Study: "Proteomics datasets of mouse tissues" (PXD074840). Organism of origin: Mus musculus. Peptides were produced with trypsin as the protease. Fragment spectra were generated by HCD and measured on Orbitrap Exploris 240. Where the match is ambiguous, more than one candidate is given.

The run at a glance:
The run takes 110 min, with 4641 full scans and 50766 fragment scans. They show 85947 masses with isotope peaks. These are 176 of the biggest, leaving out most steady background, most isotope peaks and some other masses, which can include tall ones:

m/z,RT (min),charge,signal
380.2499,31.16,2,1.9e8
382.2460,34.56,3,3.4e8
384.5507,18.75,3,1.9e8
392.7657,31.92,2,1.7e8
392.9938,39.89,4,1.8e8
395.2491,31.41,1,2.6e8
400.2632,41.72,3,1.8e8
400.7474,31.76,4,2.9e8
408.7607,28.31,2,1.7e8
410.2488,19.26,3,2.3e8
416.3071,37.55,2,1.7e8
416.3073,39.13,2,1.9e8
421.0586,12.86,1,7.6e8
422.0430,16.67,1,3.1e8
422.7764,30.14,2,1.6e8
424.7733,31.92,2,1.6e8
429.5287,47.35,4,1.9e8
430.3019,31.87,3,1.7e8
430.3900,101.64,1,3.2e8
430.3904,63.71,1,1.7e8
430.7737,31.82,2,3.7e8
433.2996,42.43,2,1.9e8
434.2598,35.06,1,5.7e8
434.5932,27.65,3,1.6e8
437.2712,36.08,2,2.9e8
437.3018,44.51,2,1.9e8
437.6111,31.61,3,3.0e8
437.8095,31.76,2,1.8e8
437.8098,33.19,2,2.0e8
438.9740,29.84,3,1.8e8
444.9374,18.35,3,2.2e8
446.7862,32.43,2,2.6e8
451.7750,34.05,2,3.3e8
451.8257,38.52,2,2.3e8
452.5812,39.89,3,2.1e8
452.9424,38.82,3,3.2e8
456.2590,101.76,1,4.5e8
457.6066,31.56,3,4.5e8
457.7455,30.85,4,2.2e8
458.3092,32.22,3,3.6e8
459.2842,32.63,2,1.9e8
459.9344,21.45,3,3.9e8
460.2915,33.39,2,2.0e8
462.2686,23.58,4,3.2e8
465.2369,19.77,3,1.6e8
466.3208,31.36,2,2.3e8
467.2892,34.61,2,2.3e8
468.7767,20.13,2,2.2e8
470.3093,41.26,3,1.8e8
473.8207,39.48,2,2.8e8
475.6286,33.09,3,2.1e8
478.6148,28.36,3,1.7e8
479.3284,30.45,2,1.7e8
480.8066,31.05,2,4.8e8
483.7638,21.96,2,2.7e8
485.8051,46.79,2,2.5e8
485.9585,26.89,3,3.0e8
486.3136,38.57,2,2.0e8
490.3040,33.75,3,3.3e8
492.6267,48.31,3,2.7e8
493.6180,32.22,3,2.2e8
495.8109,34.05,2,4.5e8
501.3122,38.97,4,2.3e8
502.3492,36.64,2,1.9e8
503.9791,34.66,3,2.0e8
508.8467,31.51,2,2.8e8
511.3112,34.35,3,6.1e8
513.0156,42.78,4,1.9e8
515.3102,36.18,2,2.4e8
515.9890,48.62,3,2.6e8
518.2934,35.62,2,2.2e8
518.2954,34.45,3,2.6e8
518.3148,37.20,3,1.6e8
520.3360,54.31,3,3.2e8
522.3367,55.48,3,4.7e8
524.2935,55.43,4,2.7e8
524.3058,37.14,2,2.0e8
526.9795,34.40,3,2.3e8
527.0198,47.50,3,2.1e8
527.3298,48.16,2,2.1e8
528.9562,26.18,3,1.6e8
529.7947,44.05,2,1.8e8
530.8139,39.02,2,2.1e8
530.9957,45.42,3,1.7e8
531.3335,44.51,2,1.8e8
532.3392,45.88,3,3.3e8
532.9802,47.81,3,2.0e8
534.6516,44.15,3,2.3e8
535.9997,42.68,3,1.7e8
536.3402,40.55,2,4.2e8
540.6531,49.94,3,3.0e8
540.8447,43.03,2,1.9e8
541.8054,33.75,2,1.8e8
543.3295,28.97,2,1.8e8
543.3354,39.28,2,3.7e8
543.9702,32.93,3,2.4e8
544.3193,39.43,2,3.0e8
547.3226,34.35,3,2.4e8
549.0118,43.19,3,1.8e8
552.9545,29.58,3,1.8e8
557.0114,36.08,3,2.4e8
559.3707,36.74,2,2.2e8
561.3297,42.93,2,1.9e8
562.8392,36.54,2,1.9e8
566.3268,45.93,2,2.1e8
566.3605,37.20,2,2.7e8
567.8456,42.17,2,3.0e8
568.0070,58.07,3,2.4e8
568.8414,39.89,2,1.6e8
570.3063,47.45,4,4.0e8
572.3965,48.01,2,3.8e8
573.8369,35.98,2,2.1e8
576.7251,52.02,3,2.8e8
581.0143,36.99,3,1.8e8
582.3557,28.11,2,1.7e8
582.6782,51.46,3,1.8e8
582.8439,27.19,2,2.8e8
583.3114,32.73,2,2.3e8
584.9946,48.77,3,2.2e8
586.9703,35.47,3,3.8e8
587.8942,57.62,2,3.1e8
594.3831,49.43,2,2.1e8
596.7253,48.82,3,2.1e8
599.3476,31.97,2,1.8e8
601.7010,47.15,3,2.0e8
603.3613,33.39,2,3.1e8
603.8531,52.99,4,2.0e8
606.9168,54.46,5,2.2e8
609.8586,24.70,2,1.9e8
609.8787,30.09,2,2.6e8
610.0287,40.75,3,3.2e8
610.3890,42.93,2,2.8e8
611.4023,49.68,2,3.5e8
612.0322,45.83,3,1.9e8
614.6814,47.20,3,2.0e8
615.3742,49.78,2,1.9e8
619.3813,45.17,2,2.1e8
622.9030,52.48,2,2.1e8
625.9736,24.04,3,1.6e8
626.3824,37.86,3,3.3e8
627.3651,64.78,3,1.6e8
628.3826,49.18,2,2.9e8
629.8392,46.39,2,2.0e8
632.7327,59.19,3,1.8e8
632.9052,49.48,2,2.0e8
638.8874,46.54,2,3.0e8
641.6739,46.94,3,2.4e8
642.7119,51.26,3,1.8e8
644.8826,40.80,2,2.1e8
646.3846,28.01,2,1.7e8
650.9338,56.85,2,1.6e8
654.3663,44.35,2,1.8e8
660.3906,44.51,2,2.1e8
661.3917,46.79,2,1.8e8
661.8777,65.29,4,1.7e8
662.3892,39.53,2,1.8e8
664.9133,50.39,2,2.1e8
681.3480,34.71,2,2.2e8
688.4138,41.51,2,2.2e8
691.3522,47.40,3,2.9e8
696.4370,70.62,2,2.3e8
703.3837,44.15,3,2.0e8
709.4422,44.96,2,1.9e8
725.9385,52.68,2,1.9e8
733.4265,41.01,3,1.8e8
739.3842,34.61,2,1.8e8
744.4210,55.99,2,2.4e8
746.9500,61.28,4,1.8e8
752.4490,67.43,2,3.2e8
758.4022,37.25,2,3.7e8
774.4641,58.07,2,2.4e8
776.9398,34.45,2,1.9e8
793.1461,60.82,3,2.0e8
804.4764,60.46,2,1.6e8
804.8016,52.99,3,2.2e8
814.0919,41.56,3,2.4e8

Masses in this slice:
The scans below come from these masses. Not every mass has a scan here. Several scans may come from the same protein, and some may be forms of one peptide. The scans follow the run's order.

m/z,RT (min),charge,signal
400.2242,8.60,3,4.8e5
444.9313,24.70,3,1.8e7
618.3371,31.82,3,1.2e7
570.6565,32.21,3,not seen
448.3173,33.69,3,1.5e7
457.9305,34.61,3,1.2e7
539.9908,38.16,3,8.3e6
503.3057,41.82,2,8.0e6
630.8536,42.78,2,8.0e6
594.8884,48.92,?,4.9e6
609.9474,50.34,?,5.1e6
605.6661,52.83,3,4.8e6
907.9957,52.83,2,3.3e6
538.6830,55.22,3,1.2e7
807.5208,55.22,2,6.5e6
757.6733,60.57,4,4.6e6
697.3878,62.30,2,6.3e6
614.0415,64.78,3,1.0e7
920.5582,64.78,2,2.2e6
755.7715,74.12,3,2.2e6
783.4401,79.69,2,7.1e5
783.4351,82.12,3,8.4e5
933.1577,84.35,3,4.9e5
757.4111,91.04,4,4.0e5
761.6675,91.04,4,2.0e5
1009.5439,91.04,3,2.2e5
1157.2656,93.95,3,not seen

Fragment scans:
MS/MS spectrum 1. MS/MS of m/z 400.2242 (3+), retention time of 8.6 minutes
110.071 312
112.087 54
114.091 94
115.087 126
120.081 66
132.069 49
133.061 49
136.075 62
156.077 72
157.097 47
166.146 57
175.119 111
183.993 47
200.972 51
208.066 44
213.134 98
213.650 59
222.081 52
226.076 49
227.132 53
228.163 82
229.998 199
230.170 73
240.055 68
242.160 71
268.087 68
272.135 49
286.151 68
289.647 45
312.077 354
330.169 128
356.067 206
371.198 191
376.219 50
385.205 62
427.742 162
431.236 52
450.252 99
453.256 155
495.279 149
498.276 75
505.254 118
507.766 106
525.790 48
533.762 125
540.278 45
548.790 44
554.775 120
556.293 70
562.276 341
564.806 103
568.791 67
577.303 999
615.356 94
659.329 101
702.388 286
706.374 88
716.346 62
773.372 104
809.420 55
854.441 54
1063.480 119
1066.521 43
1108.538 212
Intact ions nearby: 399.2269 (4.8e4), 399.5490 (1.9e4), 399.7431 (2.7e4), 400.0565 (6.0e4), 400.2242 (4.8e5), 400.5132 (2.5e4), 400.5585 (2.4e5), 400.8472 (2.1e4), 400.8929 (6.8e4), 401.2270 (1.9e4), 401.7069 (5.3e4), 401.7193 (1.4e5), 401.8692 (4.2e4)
First choice: [+229.1629]-VPNMPQQR, probable, 85%; [+229.1629]-VPNPMQQR, unlikely, 5%
The peaks leave doubt about the order of one residue pair.
From: Ataxin-2 (Atxn2, O70305)
Ions assigned, taking the likeliest candidate: 112.087 is R-17 immonium; 175.119 is y1; 230.170 is cleaved tag; 286.151 is y2-17; 330.169 is y5^2; 431.236 is y3; 659.329 is y5; 773.372 is y6

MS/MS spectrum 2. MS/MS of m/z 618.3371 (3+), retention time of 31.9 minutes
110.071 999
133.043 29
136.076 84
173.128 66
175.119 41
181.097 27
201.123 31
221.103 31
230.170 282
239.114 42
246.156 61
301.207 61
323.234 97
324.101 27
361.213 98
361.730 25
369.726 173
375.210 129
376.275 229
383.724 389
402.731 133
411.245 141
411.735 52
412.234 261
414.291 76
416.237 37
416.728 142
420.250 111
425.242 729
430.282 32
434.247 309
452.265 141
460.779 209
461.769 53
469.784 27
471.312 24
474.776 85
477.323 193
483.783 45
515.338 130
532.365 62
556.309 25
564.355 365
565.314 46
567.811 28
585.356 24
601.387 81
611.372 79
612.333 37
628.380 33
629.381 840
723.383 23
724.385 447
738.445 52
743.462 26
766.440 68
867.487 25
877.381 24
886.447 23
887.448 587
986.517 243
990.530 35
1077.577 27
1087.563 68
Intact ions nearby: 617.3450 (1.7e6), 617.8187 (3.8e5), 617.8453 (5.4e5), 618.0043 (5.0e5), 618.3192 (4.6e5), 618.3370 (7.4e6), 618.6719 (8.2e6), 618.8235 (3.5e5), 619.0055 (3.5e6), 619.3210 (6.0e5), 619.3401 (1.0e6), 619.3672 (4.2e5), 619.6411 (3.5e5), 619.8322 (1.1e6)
First choice: [+229.1629]-ALTNHTVYC[+57.0215]STK[+229.1629], confident, 99%
From: L-xylulose reductase (Dcxr, Q91X52)
Ions assigned: 110.071 is H immonium; 133.043 is C(cam) immonium; 136.076 is Y immonium; 173.128 is int. TV-28; 201.123 is int. TV; 221.103 is int. HT-18; 230.170 is cleaved tag; 239.114 is int. HT; 301.207 is b1; 324.101 is int. YC[+57.0215]; 375.210 is b5-17^2; 376.275 is y1; 383.724 is b5^2; 414.291 is b2; 425.242 is b6-18^2; 434.247 is b6^2; 474.776 is b7-18^2; 477.323 is y2; 483.783 is b7^2; 515.338 is b3; 556.309 is b8-18^2; 564.355 is y3; 565.314 is b8^2; 601.387 is a4; 611.372 is b4-18; 612.333 is precursor-18^3; 629.381 is b4; 724.385 is y4; 738.445 is a5; 766.440 is b5; 867.487 is b6; 887.448 is y5; 986.517 is y6; 1087.563 is y7

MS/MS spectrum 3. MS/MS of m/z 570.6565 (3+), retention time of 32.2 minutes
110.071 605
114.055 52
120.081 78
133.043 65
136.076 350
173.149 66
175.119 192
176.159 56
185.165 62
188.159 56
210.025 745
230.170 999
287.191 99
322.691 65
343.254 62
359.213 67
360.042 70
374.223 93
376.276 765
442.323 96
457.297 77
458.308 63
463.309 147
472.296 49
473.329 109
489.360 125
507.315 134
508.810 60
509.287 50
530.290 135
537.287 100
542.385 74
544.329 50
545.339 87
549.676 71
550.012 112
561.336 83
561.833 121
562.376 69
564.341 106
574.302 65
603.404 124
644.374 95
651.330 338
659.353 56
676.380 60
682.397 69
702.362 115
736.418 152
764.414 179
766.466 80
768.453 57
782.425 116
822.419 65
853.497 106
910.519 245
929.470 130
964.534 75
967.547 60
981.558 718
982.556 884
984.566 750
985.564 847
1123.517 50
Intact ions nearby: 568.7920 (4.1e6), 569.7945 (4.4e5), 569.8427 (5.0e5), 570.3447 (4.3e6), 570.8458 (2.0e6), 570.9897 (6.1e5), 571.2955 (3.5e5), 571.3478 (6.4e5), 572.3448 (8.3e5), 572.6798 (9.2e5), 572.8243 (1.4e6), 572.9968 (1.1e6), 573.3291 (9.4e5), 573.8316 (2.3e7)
First choice: [+229.1629]-YHPTQPLHMK[+229.1629], unlikely, 35%; something unlisted, likely, 65%
From: D-amino-acid oxidase (Dao, P18894), if the peptide is right
Ions assigned: 110.071 is H immonium; 136.076 is Y immonium; 230.170 is cleaved tag; 322.691 is y3^2; 376.276 is y1; 507.315 is y2; 530.290 is b2; 644.374 is y3

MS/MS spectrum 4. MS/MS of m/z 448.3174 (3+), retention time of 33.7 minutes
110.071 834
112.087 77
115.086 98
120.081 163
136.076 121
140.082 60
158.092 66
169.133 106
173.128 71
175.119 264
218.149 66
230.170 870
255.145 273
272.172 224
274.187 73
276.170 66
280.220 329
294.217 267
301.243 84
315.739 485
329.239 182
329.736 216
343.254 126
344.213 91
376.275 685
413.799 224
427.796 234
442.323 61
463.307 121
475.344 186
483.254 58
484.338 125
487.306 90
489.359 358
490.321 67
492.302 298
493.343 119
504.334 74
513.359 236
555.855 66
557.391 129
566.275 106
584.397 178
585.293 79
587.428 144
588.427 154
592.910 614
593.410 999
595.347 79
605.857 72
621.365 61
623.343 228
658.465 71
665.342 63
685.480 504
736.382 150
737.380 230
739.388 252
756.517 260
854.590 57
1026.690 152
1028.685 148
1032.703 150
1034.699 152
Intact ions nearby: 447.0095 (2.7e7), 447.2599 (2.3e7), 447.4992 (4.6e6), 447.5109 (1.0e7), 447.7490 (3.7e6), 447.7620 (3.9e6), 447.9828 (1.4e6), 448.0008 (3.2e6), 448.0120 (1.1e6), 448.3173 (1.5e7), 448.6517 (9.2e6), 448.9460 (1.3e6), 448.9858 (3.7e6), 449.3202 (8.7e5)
First choice: not identified

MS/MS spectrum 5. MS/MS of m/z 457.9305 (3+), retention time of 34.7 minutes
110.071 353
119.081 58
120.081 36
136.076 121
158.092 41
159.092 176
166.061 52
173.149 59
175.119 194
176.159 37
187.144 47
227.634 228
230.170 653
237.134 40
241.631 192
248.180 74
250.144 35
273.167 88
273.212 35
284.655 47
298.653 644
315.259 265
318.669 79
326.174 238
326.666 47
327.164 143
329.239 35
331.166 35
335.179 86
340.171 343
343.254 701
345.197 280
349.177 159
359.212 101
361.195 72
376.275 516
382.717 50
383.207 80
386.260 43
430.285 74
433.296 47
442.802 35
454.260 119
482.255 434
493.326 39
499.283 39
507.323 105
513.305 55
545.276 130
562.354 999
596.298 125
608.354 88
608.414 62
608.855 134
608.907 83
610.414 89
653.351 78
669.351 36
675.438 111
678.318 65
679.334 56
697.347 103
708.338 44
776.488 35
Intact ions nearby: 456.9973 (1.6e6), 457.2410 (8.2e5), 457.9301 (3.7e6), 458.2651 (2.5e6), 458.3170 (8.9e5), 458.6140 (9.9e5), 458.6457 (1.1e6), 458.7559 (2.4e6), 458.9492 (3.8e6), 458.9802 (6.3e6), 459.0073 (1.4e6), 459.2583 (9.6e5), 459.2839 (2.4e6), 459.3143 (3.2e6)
First choice: [+229.1629]-DHNTIWK[+229.1629], confident, 99%
From: D-amino-acid oxidase (Dao, P18894)
Ions assigned: 110.071 is H immonium; 159.092 is W immonium; 230.170 is cleaved tag; 241.631 is b2^2; 273.167 is y2-17^2; 298.653 is b3^2; 340.171 is b4-18^2; 345.197 is b1; 349.177 is b4^2; 376.275 is y1; 454.260 is a2; 482.255 is b2; 562.354 is y2; 596.298 is b3; 669.351 is a4; 675.438 is y3; 679.334 is b4-18; 697.347 is b4; 776.488 is y4

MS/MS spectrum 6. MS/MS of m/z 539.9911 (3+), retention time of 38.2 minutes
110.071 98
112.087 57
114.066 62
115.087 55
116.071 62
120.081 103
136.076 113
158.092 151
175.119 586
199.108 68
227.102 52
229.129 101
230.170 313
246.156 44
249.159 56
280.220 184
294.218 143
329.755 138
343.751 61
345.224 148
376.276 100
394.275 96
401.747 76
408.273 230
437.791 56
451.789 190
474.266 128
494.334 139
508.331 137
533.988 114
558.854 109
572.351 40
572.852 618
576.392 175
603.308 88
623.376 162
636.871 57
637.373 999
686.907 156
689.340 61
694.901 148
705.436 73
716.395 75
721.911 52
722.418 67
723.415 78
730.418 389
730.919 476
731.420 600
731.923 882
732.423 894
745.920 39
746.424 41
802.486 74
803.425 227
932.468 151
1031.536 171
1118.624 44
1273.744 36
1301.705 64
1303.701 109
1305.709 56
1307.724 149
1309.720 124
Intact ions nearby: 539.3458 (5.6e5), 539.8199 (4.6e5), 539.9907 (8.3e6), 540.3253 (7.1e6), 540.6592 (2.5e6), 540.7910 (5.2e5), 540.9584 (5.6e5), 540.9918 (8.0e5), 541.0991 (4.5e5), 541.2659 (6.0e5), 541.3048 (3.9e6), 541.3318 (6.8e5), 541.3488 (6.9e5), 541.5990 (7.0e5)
First choice: [+229.1629]-K[+229.1629]VESLEEVAR, confident, 99%
From: D-amino-acid oxidase (Dao, P18894)
Ions assigned: 112.087 is R-17 immonium; 158.092 is y1-17; 175.119 is y1; 229.129 is y2-17; 230.170 is cleaved tag; 246.156 is y2; 294.218 is b1^2; 343.751 is b2^2; 345.224 is y3; 408.273 is b3^2; 451.789 is b4^2; 474.266 is y4; 508.331 is b5^2; 533.988 is precursor-18^3; 572.852 is b6^2; 603.308 is y5; 637.373 is b7^2; 686.907 is b8^2; 716.395 is y6; 803.425 is y7; 932.468 is y8; 1031.536 is y9; 1273.744 is b7

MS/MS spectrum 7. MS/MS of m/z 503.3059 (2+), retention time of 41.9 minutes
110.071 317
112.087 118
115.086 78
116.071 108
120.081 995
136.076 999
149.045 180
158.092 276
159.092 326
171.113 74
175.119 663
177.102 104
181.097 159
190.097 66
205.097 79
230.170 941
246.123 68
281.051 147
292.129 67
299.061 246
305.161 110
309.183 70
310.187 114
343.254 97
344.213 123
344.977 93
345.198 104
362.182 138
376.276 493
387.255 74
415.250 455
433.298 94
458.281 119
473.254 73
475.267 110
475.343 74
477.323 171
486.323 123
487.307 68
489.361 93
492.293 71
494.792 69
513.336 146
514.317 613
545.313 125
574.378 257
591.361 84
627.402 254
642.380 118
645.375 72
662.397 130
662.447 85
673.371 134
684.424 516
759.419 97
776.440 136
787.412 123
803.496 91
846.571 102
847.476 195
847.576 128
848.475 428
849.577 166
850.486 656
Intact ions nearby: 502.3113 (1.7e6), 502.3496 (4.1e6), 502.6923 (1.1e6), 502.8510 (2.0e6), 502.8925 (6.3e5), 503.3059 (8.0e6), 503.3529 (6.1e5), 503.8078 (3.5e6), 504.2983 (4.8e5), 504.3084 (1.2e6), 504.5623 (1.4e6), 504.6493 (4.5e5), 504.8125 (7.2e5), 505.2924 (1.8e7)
First choice: [+229.1629]-NAVLGFR, confident, 99%
From: D-amino-acid oxidase (Dao, P18894)
Ions assigned: 112.087 is R-17 immonium; 120.081 is F immonium; 158.092 is y1-17; 175.119 is y1; 230.170 is cleaved tag; 305.161 is y2-17; 344.213 is b1; 362.182 is y3-17; 387.255 is a2; 415.250 is b2; 475.267 is y4-17; 486.323 is a3; 492.293 is y4; 494.792 is precursor-17^2; 514.317 is b3; 591.361 is y5; 627.402 is b4; 645.375 is y6-17; 662.397 is y6; 684.424 is b5

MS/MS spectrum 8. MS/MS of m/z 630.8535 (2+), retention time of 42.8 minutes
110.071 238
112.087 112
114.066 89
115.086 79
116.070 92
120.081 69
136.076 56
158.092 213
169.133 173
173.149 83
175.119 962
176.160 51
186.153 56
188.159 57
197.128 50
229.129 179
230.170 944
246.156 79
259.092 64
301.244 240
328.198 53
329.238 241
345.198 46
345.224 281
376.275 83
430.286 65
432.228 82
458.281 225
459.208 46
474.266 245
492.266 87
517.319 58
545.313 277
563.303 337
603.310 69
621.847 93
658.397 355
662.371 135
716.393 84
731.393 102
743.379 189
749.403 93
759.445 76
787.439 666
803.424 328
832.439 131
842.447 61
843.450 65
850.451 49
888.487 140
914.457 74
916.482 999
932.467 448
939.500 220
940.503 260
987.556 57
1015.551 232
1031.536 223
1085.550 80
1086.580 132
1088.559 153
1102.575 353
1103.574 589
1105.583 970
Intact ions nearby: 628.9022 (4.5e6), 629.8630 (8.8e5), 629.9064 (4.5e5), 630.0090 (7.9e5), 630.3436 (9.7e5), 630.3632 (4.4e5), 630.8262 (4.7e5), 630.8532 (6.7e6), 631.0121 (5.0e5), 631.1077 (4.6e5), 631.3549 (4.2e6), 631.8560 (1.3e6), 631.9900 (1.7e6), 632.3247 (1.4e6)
Against scan 6, the neutral mass is about 357.26 Da lighter. Recurring here: that scan's y1, y2, y3, y4, y5, y6, y7 and y8. Shifted by that mass: scan 6's b7 to 916.482 (b6 here).
First choice: [+229.1629]-VESLEEVAR, confident, 99%
From: D-amino-acid oxidase (Dao, P18894)
Ions assigned: 112.087 is R-17 immonium; 158.092 is y1-17; 175.119 is y1; 229.129 is y2-17; 230.170 is cleaved tag; 246.156 is y2; 259.092 is int. EE; 301.244 is a1; 328.198 is y3-17; 329.238 is b1; 345.224 is y3; 430.286 is a2; 458.281 is b2; 459.208 is int. ESLE; 474.266 is y4; 517.319 is a3; 545.313 is b3; 603.310 is y5; 621.847 is precursor-18^2; 658.397 is b4; 716.393 is y6; 759.445 is a5; 787.439 is b5; 803.424 is y7; 888.487 is a6; 914.457 is y8-18; 916.482 is b6; 932.467 is y8; 987.556 is a7; 1015.551 is b7; 1086.580 is b8

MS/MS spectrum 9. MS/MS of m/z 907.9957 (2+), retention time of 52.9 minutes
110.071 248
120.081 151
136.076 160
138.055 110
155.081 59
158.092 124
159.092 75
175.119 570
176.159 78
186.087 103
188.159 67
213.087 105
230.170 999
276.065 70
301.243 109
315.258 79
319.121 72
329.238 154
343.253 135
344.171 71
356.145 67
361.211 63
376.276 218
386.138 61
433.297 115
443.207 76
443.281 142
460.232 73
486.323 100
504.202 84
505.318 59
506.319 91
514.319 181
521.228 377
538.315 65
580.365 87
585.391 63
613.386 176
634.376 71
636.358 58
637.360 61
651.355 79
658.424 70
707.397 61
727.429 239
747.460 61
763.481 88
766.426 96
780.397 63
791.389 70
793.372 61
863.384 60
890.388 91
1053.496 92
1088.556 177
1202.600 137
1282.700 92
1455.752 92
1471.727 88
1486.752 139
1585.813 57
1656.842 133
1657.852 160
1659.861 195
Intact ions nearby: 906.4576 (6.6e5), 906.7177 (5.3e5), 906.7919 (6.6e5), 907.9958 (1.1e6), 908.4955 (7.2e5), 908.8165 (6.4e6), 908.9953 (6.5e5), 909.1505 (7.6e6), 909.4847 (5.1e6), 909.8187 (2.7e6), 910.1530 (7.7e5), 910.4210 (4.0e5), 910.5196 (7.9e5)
First choice: [+229.1629]-VNAVNPTVVMTPMGR, confident, 99%
From: L-xylulose reductase (Dcxr, Q91X52)
Ions assigned: 158.092 is y1-17; 175.119 is y1; 230.170 is cleaved tag; 301.243 is a1; 329.238 is b1; 443.207 is y4-17; 443.281 is b2; 460.232 is y4; 486.323 is a3; 514.319 is b3; 585.391 is a4; 613.386 is b4; 727.429 is b5; 791.389 is y7; 1088.556 is y10; 1202.600 is y11; 1486.752 is y14

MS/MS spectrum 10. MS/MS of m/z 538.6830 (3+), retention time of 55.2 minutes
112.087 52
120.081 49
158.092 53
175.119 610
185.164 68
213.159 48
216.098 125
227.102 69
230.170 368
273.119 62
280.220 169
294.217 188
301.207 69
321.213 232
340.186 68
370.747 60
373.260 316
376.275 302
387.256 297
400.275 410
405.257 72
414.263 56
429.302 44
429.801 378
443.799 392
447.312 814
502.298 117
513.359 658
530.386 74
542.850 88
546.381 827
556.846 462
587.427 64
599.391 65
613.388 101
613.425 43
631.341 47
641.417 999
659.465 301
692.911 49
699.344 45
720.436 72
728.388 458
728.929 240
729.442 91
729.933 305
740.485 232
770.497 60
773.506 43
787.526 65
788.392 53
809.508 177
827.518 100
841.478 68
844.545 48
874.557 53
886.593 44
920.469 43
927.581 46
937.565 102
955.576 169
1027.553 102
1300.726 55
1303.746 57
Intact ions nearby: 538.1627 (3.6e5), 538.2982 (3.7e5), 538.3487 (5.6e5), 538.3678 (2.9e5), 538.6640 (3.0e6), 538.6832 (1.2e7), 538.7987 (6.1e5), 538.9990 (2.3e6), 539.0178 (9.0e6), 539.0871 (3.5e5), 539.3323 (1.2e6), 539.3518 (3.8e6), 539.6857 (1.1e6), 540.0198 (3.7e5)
First choice: [+229.1629]-AVIQVSQIVAK[+229.1629], confident, 99%
From: L-xylulose reductase (Dcxr, Q91X52)
Ions assigned: 185.164 is int. VI-28; 213.159 is int. VI; 216.098 is int. SQ; 230.170 is cleaved tag; 301.207 is b1; 376.275 is y1; 400.275 is b2; 429.302 is y2-18; 447.312 is y2; 513.359 is b3; 546.381 is y3; 613.425 is a4; 641.417 is b4; 659.465 is y4; 740.485 is b5; 770.497 is y5-17; 787.526 is y5; 809.508 is b6-18; 827.518 is b6; 874.557 is y6; 927.581 is a7; 937.565 is b7-18; 955.576 is b7
Further peaks fit a co-eluting peptide: [+229.1629]-K[+229.1629]WLPELVDR (3+, m/z 538.66): 175.119 is y1; 502.298 is y4; 631.341 is y5; 728.388 is y6; 773.506 is b2; 841.478 is y7; 886.593 is b3; 1027.553 is y8

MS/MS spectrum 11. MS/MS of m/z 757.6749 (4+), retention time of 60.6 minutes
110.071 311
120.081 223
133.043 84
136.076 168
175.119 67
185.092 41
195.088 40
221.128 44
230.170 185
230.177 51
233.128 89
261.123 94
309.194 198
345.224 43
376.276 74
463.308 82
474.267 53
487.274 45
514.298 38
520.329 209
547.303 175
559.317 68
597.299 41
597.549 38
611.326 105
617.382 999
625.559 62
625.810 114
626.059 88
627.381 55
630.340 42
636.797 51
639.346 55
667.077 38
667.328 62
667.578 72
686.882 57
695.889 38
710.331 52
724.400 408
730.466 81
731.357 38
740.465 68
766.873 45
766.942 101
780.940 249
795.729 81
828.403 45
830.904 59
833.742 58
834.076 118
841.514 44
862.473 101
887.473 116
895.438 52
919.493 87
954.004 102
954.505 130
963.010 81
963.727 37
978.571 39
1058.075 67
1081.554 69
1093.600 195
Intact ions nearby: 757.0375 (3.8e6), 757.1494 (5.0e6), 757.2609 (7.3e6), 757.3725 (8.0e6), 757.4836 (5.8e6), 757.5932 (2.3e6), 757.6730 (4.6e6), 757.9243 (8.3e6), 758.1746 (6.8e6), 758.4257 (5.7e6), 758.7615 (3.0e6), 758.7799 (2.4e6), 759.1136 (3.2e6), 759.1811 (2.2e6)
First choice: [+229.1629]-HFILTHDPSLGIYNSPYIIPGSK[+229.1629], confident, 99%
From: D-amino-acid oxidase (Dao, P18894)
Ions assigned: 110.071 is H immonium; 120.081 is F immonium; 136.076 is Y immonium; 185.092 is int. PS; 230.170 is cleaved tag; 233.128 is int. PY-28; 261.123 is int. PY; 309.194 is y4^2; 376.276 is y1; 463.308 is y2; 514.298 is b2; 520.329 is y3; 547.303 is b7^2; 617.382 is y4; 627.381 is b3; 630.340 is b9-18^2; 639.346 is b9^2; 686.882 is b10-18^2; 695.889 is b10^2; 724.400 is b11^2; 730.466 is y5; 740.465 is b4; 780.940 is b12^2; 841.514 is b5; 862.473 is b13^2; 919.493 is b14^2; 954.004 is b15-18^2; 954.505 is b15-17^2; 963.010 is b15^2; 978.571 is b6; 1093.600 is b7

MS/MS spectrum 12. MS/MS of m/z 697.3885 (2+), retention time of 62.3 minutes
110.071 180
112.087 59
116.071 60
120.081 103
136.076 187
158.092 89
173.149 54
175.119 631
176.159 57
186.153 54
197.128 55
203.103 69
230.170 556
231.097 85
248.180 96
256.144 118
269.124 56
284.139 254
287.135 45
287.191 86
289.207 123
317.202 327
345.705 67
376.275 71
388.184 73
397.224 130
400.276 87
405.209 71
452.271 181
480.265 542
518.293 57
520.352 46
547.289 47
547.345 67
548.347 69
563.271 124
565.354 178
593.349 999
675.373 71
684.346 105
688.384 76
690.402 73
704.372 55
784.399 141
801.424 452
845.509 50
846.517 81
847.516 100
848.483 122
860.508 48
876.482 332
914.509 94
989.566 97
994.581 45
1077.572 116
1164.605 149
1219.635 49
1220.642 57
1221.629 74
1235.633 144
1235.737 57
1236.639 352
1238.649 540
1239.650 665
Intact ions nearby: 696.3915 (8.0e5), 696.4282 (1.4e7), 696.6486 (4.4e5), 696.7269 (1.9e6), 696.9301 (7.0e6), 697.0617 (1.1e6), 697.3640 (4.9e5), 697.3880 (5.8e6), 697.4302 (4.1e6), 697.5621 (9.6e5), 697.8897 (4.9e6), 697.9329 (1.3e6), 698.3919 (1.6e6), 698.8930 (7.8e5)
First choice: [+229.1629]-SYLPWLTER, confident, 99%
From: D-amino-acid oxidase (Dao, P18894)
Ions assigned: 112.087 is R-17 immonium; 136.076 is Y immonium; 158.092 is y1-17; 175.119 is y1; 203.103 is int. TE-28; 230.170 is cleaved tag; 231.097 is int. TE; 256.144 is int. PW-28; 284.139 is int. PW; 287.135 is y2-17; 289.207 is a1; 317.202 is b1; 388.184 is y3-17; 397.224 is int. LPW; 405.209 is y3; 452.271 is a2; 480.265 is b2; 518.293 is y4; 565.354 is a3; 593.349 is b3; 688.384 is precursor-18^2; 690.402 is b4; 704.372 is y5; 784.399 is y6-17; 801.424 is y6; 848.483 is a5; 876.482 is b5; 914.509 is y7; 989.566 is b6; 1077.572 is y8

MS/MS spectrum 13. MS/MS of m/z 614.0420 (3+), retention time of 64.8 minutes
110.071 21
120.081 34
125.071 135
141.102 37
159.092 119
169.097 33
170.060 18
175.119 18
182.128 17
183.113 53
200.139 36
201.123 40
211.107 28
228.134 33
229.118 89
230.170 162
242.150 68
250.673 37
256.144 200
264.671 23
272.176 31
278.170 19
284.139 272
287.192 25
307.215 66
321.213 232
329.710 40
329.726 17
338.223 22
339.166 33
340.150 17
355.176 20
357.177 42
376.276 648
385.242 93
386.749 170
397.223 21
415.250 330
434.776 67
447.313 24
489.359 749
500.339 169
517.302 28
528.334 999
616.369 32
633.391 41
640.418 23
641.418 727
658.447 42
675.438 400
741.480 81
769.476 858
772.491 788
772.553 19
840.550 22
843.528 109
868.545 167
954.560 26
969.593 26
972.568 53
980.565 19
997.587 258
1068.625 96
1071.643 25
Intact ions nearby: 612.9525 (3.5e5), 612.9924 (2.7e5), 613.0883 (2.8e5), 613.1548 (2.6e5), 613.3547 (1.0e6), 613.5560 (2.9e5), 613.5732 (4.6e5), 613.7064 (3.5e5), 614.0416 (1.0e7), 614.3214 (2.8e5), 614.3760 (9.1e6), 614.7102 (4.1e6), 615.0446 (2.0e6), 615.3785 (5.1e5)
First choice: [+229.1629]-GQIIQVEAPWIK[+229.1629], confident, 99%
From: D-amino-acid oxidase (Dao, P18894)
Ions assigned: 141.102 is int. AP-28; 159.092 is W immonium; 169.097 is int. AP; 200.139 is int. QV-28; 201.123 is int. VE-28; 211.107 is int. VE-18; 228.134 is int. QV; 229.118 is int. VE; 230.170 is cleaved tag; 242.150 is int. QI; 256.144 is int. PW-28; 284.139 is int. PW; 287.192 is b1; 329.710 is y3-17^2; 338.223 is y3^2; 339.166 is int. QVE-18; 355.176 is int. APW; 357.177 is int. QVE; 376.276 is y1; 386.749 is y4^2; 397.223 is int. PWI; 415.250 is b2; 489.359 is y2; 500.339 is a3; 528.334 is b3; 641.418 is b4; 675.438 is y3; 741.480 is a5; 769.476 is b5; 772.491 is y4; 840.550 is a6; 843.528 is y5; 868.545 is b6; 954.560 is y6-18; 969.593 is a7; 972.568 is y6; 980.565 is b7-17; 997.587 is b7; 1068.625 is b8; 1071.643 is y7

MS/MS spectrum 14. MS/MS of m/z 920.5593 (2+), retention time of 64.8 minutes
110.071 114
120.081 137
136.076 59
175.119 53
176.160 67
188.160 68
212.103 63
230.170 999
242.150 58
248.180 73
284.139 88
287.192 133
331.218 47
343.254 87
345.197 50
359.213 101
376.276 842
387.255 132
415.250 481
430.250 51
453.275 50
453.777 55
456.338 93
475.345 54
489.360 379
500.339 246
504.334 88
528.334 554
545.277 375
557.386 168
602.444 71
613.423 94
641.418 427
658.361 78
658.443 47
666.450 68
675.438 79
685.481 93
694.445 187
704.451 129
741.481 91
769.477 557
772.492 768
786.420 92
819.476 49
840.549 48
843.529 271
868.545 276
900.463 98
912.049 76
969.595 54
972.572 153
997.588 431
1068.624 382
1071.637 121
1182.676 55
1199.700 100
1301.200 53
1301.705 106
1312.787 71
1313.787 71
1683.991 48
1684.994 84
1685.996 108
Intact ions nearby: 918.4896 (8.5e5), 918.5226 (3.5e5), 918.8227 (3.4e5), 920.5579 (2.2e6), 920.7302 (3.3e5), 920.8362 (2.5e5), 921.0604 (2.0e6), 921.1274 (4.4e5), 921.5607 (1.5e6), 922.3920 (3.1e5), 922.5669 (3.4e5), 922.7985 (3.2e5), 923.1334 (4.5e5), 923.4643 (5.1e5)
Same neutral mass as scan 13, at another charge and at about the same time. The peaks in common include that scan's b8, y1, y2, y3, y4, y5, y6 and y7.
First choice: [+229.1629]-GQIIQVEAPWIK[+229.1629], confident, 99%
From: D-amino-acid oxidase (Dao, P18894)
Ions assigned: 230.170 is cleaved tag; 242.150 is int. QI; 284.139 is int. PW; 287.192 is b1; 376.276 is y1; 387.255 is a2; 415.250 is b2; 489.360 is y2; 500.339 is a3; 528.334 is b3; 613.423 is a4; 641.418 is b4; 675.438 is y3; 741.481 is a5; 769.477 is b5; 772.492 is y4; 840.549 is a6; 843.529 is y5; 868.545 is b6; 912.049 is precursor-17^2; 969.595 is a7; 972.572 is y6; 997.588 is b7; 1068.624 is b8; 1071.637 is y7; 1182.676 is y8-17; 1199.700 is y8; 1312.787 is y9; 1313.787 is y9+i

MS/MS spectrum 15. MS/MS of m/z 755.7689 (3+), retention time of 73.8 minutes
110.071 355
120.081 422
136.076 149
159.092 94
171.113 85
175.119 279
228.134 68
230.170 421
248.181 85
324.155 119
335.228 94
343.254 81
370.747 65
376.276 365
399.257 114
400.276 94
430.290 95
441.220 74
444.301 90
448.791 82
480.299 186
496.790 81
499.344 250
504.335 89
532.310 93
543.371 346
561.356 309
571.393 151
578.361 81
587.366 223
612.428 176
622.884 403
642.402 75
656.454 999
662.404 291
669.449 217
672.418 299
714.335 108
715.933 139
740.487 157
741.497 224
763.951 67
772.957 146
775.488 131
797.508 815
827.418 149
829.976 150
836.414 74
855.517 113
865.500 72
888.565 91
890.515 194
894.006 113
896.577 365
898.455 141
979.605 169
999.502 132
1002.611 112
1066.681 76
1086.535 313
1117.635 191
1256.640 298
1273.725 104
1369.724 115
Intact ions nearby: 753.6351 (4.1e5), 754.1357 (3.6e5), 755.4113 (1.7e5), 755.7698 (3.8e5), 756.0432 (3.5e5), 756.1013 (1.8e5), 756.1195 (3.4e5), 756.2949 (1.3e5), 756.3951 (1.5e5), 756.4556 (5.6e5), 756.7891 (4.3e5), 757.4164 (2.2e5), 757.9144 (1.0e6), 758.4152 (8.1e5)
First choice: [+229.1629]-VAVIGAGVIGLSTALC[+57.0215]IHER, confident, 99%
From: D-amino-acid oxidase (Dao, P18894)
Ions assigned: 110.071 is H immonium; 175.119 is y1; 228.134 is int. AGV; 230.170 is cleaved tag; 400.276 is b2; 441.220 is y3; 499.344 is b3; 612.428 is b4; 669.449 is b5; 714.335 is y5; 740.487 is b6; 797.508 is b7; 827.418 is y6; 896.577 is b8; 898.455 is y7; 999.502 is y8; 1066.681 is b10; 1086.535 is y9; 1256.640 is y11; 1369.724 is y12
Further peaks fit a co-eluting peptide: [+229.1629]-LTVLPPELGNLDLTGQK[+229.1629] (3+, m/z 756.12): 376.276 is y1; 444.301 is b2; 504.335 is y2; 543.371 is b3; 561.356 is y3; 656.454 is b4; 662.404 is y4; 775.488 is y5; 890.515 is y6; 979.605 is b7; 1117.635 is y8

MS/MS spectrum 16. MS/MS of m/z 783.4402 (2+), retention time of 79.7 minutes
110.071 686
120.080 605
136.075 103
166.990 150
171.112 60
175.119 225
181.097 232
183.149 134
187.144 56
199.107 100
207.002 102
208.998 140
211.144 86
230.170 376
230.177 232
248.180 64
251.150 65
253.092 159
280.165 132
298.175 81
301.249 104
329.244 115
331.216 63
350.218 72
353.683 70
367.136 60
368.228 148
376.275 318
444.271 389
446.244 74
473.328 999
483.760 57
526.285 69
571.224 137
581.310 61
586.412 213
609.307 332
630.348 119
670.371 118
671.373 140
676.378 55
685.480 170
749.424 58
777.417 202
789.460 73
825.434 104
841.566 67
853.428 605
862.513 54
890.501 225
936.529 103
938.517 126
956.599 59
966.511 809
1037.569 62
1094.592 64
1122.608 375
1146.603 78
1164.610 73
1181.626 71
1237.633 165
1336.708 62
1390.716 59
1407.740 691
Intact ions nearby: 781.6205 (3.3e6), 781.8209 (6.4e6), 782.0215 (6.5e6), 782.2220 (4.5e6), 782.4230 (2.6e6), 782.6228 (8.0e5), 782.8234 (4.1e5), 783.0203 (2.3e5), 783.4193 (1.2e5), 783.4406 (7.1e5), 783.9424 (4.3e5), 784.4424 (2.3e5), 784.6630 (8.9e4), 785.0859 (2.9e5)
First choice: [+229.1629]-VDWFLFGSPIR, confident, 99%
From: Gastrokine-2 (Gkn2, Q9CQS6)
Ions assigned: 120.080 is F immonium; 175.119 is y1; 230.170 is cleaved tag; 280.165 is int. SPI-18; 298.175 is int. SPI; 301.249 is a1; 329.244 is b1; 368.228 is y3-17; 444.271 is b2; 630.348 is b3; 676.378 is y6; 749.424 is a4; 777.417 is b4; 789.460 is y7; 890.501 is b5; 936.529 is y8; 1037.569 is b6; 1094.592 is b7; 1122.608 is y9; 1181.626 is b8; 1237.633 is y10

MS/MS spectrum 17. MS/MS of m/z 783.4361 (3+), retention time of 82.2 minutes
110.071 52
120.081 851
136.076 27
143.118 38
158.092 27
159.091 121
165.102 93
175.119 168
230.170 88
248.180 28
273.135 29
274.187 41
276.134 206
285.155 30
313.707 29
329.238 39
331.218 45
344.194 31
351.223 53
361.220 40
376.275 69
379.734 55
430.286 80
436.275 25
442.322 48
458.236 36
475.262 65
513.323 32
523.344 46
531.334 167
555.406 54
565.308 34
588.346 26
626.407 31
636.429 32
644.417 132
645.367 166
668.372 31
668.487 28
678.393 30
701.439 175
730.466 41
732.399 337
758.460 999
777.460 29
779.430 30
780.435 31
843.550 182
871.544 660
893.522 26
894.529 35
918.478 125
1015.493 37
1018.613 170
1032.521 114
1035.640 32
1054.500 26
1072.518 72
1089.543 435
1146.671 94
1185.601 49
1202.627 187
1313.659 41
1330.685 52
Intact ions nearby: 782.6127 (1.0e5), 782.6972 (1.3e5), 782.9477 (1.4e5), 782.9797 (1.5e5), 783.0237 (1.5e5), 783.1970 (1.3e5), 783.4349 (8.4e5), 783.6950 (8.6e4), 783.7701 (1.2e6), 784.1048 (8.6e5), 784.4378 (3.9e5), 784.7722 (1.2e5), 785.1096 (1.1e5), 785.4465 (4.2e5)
First choice: [+229.1629]-TVTLGGIFQLGNWSGLNSVR, confident, 99%
From: D-amino-acid oxidase (Dao, P18894)
Ions assigned: 120.081 is F immonium; 158.092 is y1-17; 159.091 is W immonium; 175.119 is y1; 230.170 is cleaved tag; 274.187 is y2; 276.134 is int. FQ; 285.155 is int. LGN; 331.218 is b1; 344.194 is y3-17; 361.220 is y3; 430.286 is b2; 458.236 is y4-17; 475.262 is y4; 513.323 is b3-18; 531.334 is b3; 588.346 is y5; 626.407 is b4-18; 644.417 is b4; 645.367 is y6; 701.439 is b5; 730.466 is a6; 732.399 is y7; 758.460 is b6; 843.550 is a7; 871.544 is b7; 918.478 is y8; 1015.493 is y9-17; 1018.613 is b8; 1032.521 is y9; 1072.518 is y10-17; 1089.543 is y10; 1146.671 is b9; 1185.601 is y11-17; 1202.627 is y11; 1313.659 is y12-17; 1330.685 is y12

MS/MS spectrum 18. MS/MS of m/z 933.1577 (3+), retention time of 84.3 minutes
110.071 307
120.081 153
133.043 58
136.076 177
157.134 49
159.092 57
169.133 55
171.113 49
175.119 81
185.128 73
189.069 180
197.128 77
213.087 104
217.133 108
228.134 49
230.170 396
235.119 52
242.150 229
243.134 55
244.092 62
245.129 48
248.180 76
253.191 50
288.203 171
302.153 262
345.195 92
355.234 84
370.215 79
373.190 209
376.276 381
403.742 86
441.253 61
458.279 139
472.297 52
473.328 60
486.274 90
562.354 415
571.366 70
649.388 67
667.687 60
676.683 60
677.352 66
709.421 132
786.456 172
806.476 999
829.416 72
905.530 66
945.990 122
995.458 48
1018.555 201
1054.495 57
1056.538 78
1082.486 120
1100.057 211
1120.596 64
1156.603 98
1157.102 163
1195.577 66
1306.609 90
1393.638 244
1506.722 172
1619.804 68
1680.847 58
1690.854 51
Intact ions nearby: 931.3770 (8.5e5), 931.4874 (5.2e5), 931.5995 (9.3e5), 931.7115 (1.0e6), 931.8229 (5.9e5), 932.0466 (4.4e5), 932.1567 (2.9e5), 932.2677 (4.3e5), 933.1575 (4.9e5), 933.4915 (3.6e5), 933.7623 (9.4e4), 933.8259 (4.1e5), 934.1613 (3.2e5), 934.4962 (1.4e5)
First choice: MGLALISGYNLFRDEVPDPFWK[+229.1629], confident, 99%
From: D-amino-acid oxidase (Dao, P18894)
Ions assigned: 120.081 is F immonium; 136.076 is Y immonium; 157.134 is int. LA-28; 159.092 is W immonium; 169.133 is int. VP-28; 171.113 is int. GL; 185.128 is int. LA; 189.069 is b2; 197.128 is int. VP; 213.087 is int. PD; 217.133 is int. PF-28; 228.134 is int. NL; 230.170 is cleaved tag; 242.150 is int. GLA; 245.129 is int. PF; 302.153 is b3; 345.195 is a4; 355.234 is int. GLAL; 373.190 is b4; 376.276 is y1; 403.742 is y4^2; 458.279 is a5; 486.274 is b5; 562.354 is y2; 709.421 is y3; 806.476 is y4; 1018.555 is y6; 1056.538 is y15^2; 1100.057 is y16^2; 1156.603 is y17^2; 1157.102 is y17^2+i; 1680.847 is b15

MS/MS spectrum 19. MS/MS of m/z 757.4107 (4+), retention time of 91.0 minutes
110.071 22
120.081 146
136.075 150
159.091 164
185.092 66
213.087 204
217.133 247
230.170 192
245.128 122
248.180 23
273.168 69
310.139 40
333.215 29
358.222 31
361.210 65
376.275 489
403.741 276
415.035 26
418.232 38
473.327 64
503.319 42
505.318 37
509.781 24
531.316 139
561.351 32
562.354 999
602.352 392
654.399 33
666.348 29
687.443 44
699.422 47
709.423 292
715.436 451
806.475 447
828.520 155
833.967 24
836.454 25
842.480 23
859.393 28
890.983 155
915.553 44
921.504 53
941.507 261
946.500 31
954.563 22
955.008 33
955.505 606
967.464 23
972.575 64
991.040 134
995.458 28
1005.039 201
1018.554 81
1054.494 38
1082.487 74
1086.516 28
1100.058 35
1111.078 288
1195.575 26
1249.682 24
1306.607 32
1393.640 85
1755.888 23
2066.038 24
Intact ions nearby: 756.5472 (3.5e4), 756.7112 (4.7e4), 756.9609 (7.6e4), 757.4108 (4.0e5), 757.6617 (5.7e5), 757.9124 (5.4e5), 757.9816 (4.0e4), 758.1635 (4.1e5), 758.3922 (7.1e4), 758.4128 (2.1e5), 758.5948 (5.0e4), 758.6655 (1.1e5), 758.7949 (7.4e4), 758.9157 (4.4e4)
Compared with scan 18, the neutral mass is about 229.16 Da heavier. Recurring here: scan 18's y1, y2, y3, y4, y4^2, y6 and y16^2. Moved by the same mass: scan 18's b2 to 418.232, b3 to 531.316, b4 to 602.352, b5 to 715.436.
First choice: [+229.1629]-MGLALISGYNLFRDEVPDPFWK[+229.1629], confident, 99%
From: D-amino-acid oxidase (Dao, P18894)
Ions assigned: 120.081 is F immonium; 136.075 is Y immonium; 159.091 is W immonium; 185.092 is int. PD-28; 213.087 is int. PD; 217.133 is int. PF-28; 230.170 is cleaved tag; 245.128 is int. PF; 273.168 is y2-17^2; 310.139 is int. PDP; 333.215 is a1; 361.210 is b1; 376.275 is y1; 403.741 is y4^2; 418.232 is b2; 503.319 is a3; 509.781 is y6^2; 531.316 is b3; 562.354 is y2; 602.352 is b4; 687.443 is a5; 709.423 is y3; 715.436 is b5; 806.475 is y4; 828.520 is b6; 890.983 is b14^2; 915.553 is b7; 921.504 is y5; 946.500 is y13^2; 954.563 is b8-18; 955.505 is b15^2; 972.575 is b8; 1005.039 is b16^2; 1018.554 is y6; 1100.058 is y16^2; 1111.078 is b18^2; 1249.682 is b10

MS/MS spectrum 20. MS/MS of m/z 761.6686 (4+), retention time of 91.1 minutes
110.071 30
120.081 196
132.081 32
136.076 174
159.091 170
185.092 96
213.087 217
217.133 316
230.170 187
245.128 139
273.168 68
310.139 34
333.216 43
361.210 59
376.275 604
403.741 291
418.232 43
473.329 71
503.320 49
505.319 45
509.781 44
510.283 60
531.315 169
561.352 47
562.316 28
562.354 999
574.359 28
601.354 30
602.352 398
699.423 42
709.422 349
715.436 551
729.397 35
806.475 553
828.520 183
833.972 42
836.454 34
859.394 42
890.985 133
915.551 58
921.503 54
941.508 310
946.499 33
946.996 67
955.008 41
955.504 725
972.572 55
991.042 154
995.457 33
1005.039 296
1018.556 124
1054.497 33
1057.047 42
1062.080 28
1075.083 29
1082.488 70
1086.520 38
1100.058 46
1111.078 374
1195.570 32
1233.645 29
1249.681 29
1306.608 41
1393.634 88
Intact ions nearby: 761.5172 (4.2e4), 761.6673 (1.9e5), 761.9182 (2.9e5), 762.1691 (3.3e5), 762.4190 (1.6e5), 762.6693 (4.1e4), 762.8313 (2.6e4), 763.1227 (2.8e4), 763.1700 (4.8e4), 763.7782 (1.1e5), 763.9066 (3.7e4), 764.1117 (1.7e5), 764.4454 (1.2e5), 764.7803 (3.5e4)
First choice: [+229.1629]-MGLALISGYNLFRDEVP[+15.9949]DPFWK[+229.1629] via the M+1 peak, probable, 85%; something unlisted, unlikely, 15%
From: D-amino-acid oxidase (Dao, P18894)
Ions assigned: 120.081 is F immonium; 136.076 is Y immonium; 159.091 is W immonium; 185.092 is int. DP-28; 213.087 is int. DP; 217.133 is int. PF-28; 230.170 is cleaved tag; 245.128 is int. PF; 273.168 is y2-17^2; 333.216 is a1; 361.210 is b1; 376.275 is y1; 403.741 is y4^2; 418.232 is b2; 503.320 is a3; 531.315 is b3; 562.354 is y2; 574.359 is a4; 602.352 is b4; 709.422 is y3; 715.436 is b5; 806.475 is y4; 828.520 is b6; 890.985 is b14^2; 915.551 is b7; 921.503 is y5; 946.499 is b15-18^2; 946.996 is b15-17^2; 955.504 is b15^2; 972.572 is b8; 1005.039 is b16^2; 1249.681 is b10

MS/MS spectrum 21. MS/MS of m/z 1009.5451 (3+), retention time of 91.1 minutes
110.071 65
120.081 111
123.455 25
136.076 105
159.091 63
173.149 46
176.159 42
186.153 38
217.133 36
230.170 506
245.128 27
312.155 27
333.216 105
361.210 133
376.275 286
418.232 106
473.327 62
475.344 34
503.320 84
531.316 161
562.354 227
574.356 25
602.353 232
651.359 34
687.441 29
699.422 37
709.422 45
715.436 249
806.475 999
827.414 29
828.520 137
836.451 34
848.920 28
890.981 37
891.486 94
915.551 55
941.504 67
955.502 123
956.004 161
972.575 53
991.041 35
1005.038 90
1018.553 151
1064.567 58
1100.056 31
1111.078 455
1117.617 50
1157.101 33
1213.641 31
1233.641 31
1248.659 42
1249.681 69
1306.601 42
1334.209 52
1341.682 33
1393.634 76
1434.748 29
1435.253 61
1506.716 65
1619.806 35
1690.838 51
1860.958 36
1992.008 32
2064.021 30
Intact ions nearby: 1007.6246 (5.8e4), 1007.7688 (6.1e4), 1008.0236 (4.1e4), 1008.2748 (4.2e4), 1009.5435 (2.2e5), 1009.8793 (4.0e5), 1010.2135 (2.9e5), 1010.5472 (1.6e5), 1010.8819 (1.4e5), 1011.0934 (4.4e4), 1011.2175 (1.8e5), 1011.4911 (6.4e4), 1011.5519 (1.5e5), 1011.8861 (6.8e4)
Same neutral mass as scan 19, at another charge and at about the same time. Shared peaks include scan 19's b16^2, b18^2, y1, y2, y3, y4, y6 and y16^2.
First choice: [+229.1629]-MGLALISGYNLFRDEVPDPFWK[+229.1629], confident, 99%
From: D-amino-acid oxidase (Dao, P18894)
Ions assigned: 120.081 is F immonium; 136.076 is Y immonium; 159.091 is W immonium; 217.133 is int. PF-28; 230.170 is cleaved tag; 245.128 is int. PF; 312.155 is int. VPD; 333.216 is a1; 361.210 is b1; 376.275 is y1; 418.232 is b2; 503.320 is a3; 531.316 is b3; 562.354 is y2; 574.356 is a4; 602.353 is b4; 687.441 is a5; 709.422 is y3; 715.436 is b5; 806.475 is y4; 828.520 is b6; 890.981 is b14^2; 915.551 is b7; 955.502 is b15^2; 956.004 is b15^2+i; 972.575 is b8; 1005.038 is b16^2; 1018.553 is y6; 1100.056 is y16^2; 1111.078 is b18^2; 1117.617 is y7; 1248.659 is y19^2; 1249.681 is b10

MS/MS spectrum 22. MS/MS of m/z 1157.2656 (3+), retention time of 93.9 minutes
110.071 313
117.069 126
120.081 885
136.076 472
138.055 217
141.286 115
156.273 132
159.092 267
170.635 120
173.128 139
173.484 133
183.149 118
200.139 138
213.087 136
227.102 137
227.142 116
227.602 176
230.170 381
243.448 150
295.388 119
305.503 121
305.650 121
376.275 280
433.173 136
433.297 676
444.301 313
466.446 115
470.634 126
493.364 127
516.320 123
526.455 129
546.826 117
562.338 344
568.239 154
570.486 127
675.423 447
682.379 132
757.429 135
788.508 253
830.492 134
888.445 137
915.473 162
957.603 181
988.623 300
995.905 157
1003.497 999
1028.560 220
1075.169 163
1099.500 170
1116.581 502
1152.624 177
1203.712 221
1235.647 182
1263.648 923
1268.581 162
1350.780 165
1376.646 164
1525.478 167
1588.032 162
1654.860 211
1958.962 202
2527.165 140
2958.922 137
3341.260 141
First choice: [+229.1629]-LTPSEMDLFP[+15.9949]DYGYGWFNTSLLLEGK[+229.1629] via the M+2 peak, likely, 75%; [+229.1629]-LTPSEMDLFPDYGYGW[+15.9949]FNTSLLLEGK[+229.1629] via the M+2 peak, unlikely, 10%
The fragments leave the site open.
From: D-amino-acid oxidase (Dao, P18894)
Ions assigned, taking the likeliest candidate: 120.081 is F immonium; 136.076 is Y immonium; 159.092 is W immonium; 230.170 is cleaved tag; 376.275 is y1; 433.297 is y2; 444.301 is b2; 562.338 is y3; 675.423 is y4; 757.429 is b5; 788.508 is y5; 988.623 is y7; 1003.497 is b7; 1116.581 is b8; 1203.712 is y9; 1235.647 is a9; 1263.648 is b9; 1350.780 is y10

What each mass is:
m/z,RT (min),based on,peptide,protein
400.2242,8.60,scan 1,[+229.1629]-VPNMPQQR,Atxn2
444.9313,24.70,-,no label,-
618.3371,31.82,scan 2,[+229.1629]-ALTNHTVYC[+57.0215]STK[+229.1629],Dcxr
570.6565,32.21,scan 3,[+229.1629]-YHPTQPLHMK[+229.1629] (only a guess),"Dao, if the peptide is right"
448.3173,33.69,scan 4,no label,-
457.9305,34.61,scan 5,[+229.1629]-DHNTIWK[+229.1629],Dao
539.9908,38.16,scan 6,[+229.1629]-K[+229.1629]VESLEEVAR,Dao
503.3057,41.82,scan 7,[+229.1629]-NAVLGFR,Dao
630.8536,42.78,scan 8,[+229.1629]-VESLEEVAR,Dao
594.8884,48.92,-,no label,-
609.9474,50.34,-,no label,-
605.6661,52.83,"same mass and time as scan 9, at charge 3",[+229.1629]-VNAVNPTVVMTPMGR,Dcxr
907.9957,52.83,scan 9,[+229.1629]-VNAVNPTVVMTPMGR,Dcxr
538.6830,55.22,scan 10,[+229.1629]-AVIQVSQIVAK[+229.1629],Dcxr
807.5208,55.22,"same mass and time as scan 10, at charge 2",[+229.1629]-AVIQVSQIVAK[+229.1629],Dcxr
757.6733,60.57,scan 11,[+229.1629]-HFILTHDPSLGIYNSPYIIPGSK[+229.1629],Dao
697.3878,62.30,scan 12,[+229.1629]-SYLPWLTER,Dao
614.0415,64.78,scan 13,[+229.1629]-GQIIQVEAPWIK[+229.1629],Dao
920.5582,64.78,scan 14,[+229.1629]-GQIIQVEAPWIK[+229.1629],Dao
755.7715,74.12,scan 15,[+229.1629]-VAVIGAGVIGLSTALC[+57.0215]IHER,Dao
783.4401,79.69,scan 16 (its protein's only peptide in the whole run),[+229.1629]-VDWFLFGSPIR,Gkn2 (rests on one peptide)
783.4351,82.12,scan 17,[+229.1629]-TVTLGGIFQLGNWSGLNSVR,Dao
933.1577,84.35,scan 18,MGLALISGYNLFRDEVPDPFWK[+229.1629],Dao
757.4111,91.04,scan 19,[+229.1629]-MGLALISGYNLFRDEVPDPFWK[+229.1629],Dao
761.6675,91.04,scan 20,[+229.1629]-MGLALISGYNLFRDEVP[+15.9949]DPFWK[+229.1629] via the M+1 peak,Dao
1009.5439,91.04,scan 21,[+229.1629]-MGLALISGYNLFRDEVPDPFWK[+229.1629],Dao
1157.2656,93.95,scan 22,[+229.1629]-LTPSEMDLFP[+15.9949]DYGYGWFNTSLLLEGK[+229.1629] via the M+2 peak (site uncertain),Dao

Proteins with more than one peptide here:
- Scans 2, 9 and 10: 3 peptides of L-xylulose reductase (Dcxr, Q91X52). These scans cover residues 110-120, 142-153 and 174-188 of its 244 residues.
- Scans 5, 6, 7, 8, 11, 12, 13, 14, 15, 17, 18, 19, 20, 21 and 22: 11 peptides of D-amino-acid oxidase (Dao, P18894). These scans cover residues 3-22, 86-114, 116-150, 162-171 and 198-259 of its 345 residues. Scan 3 may belong here too.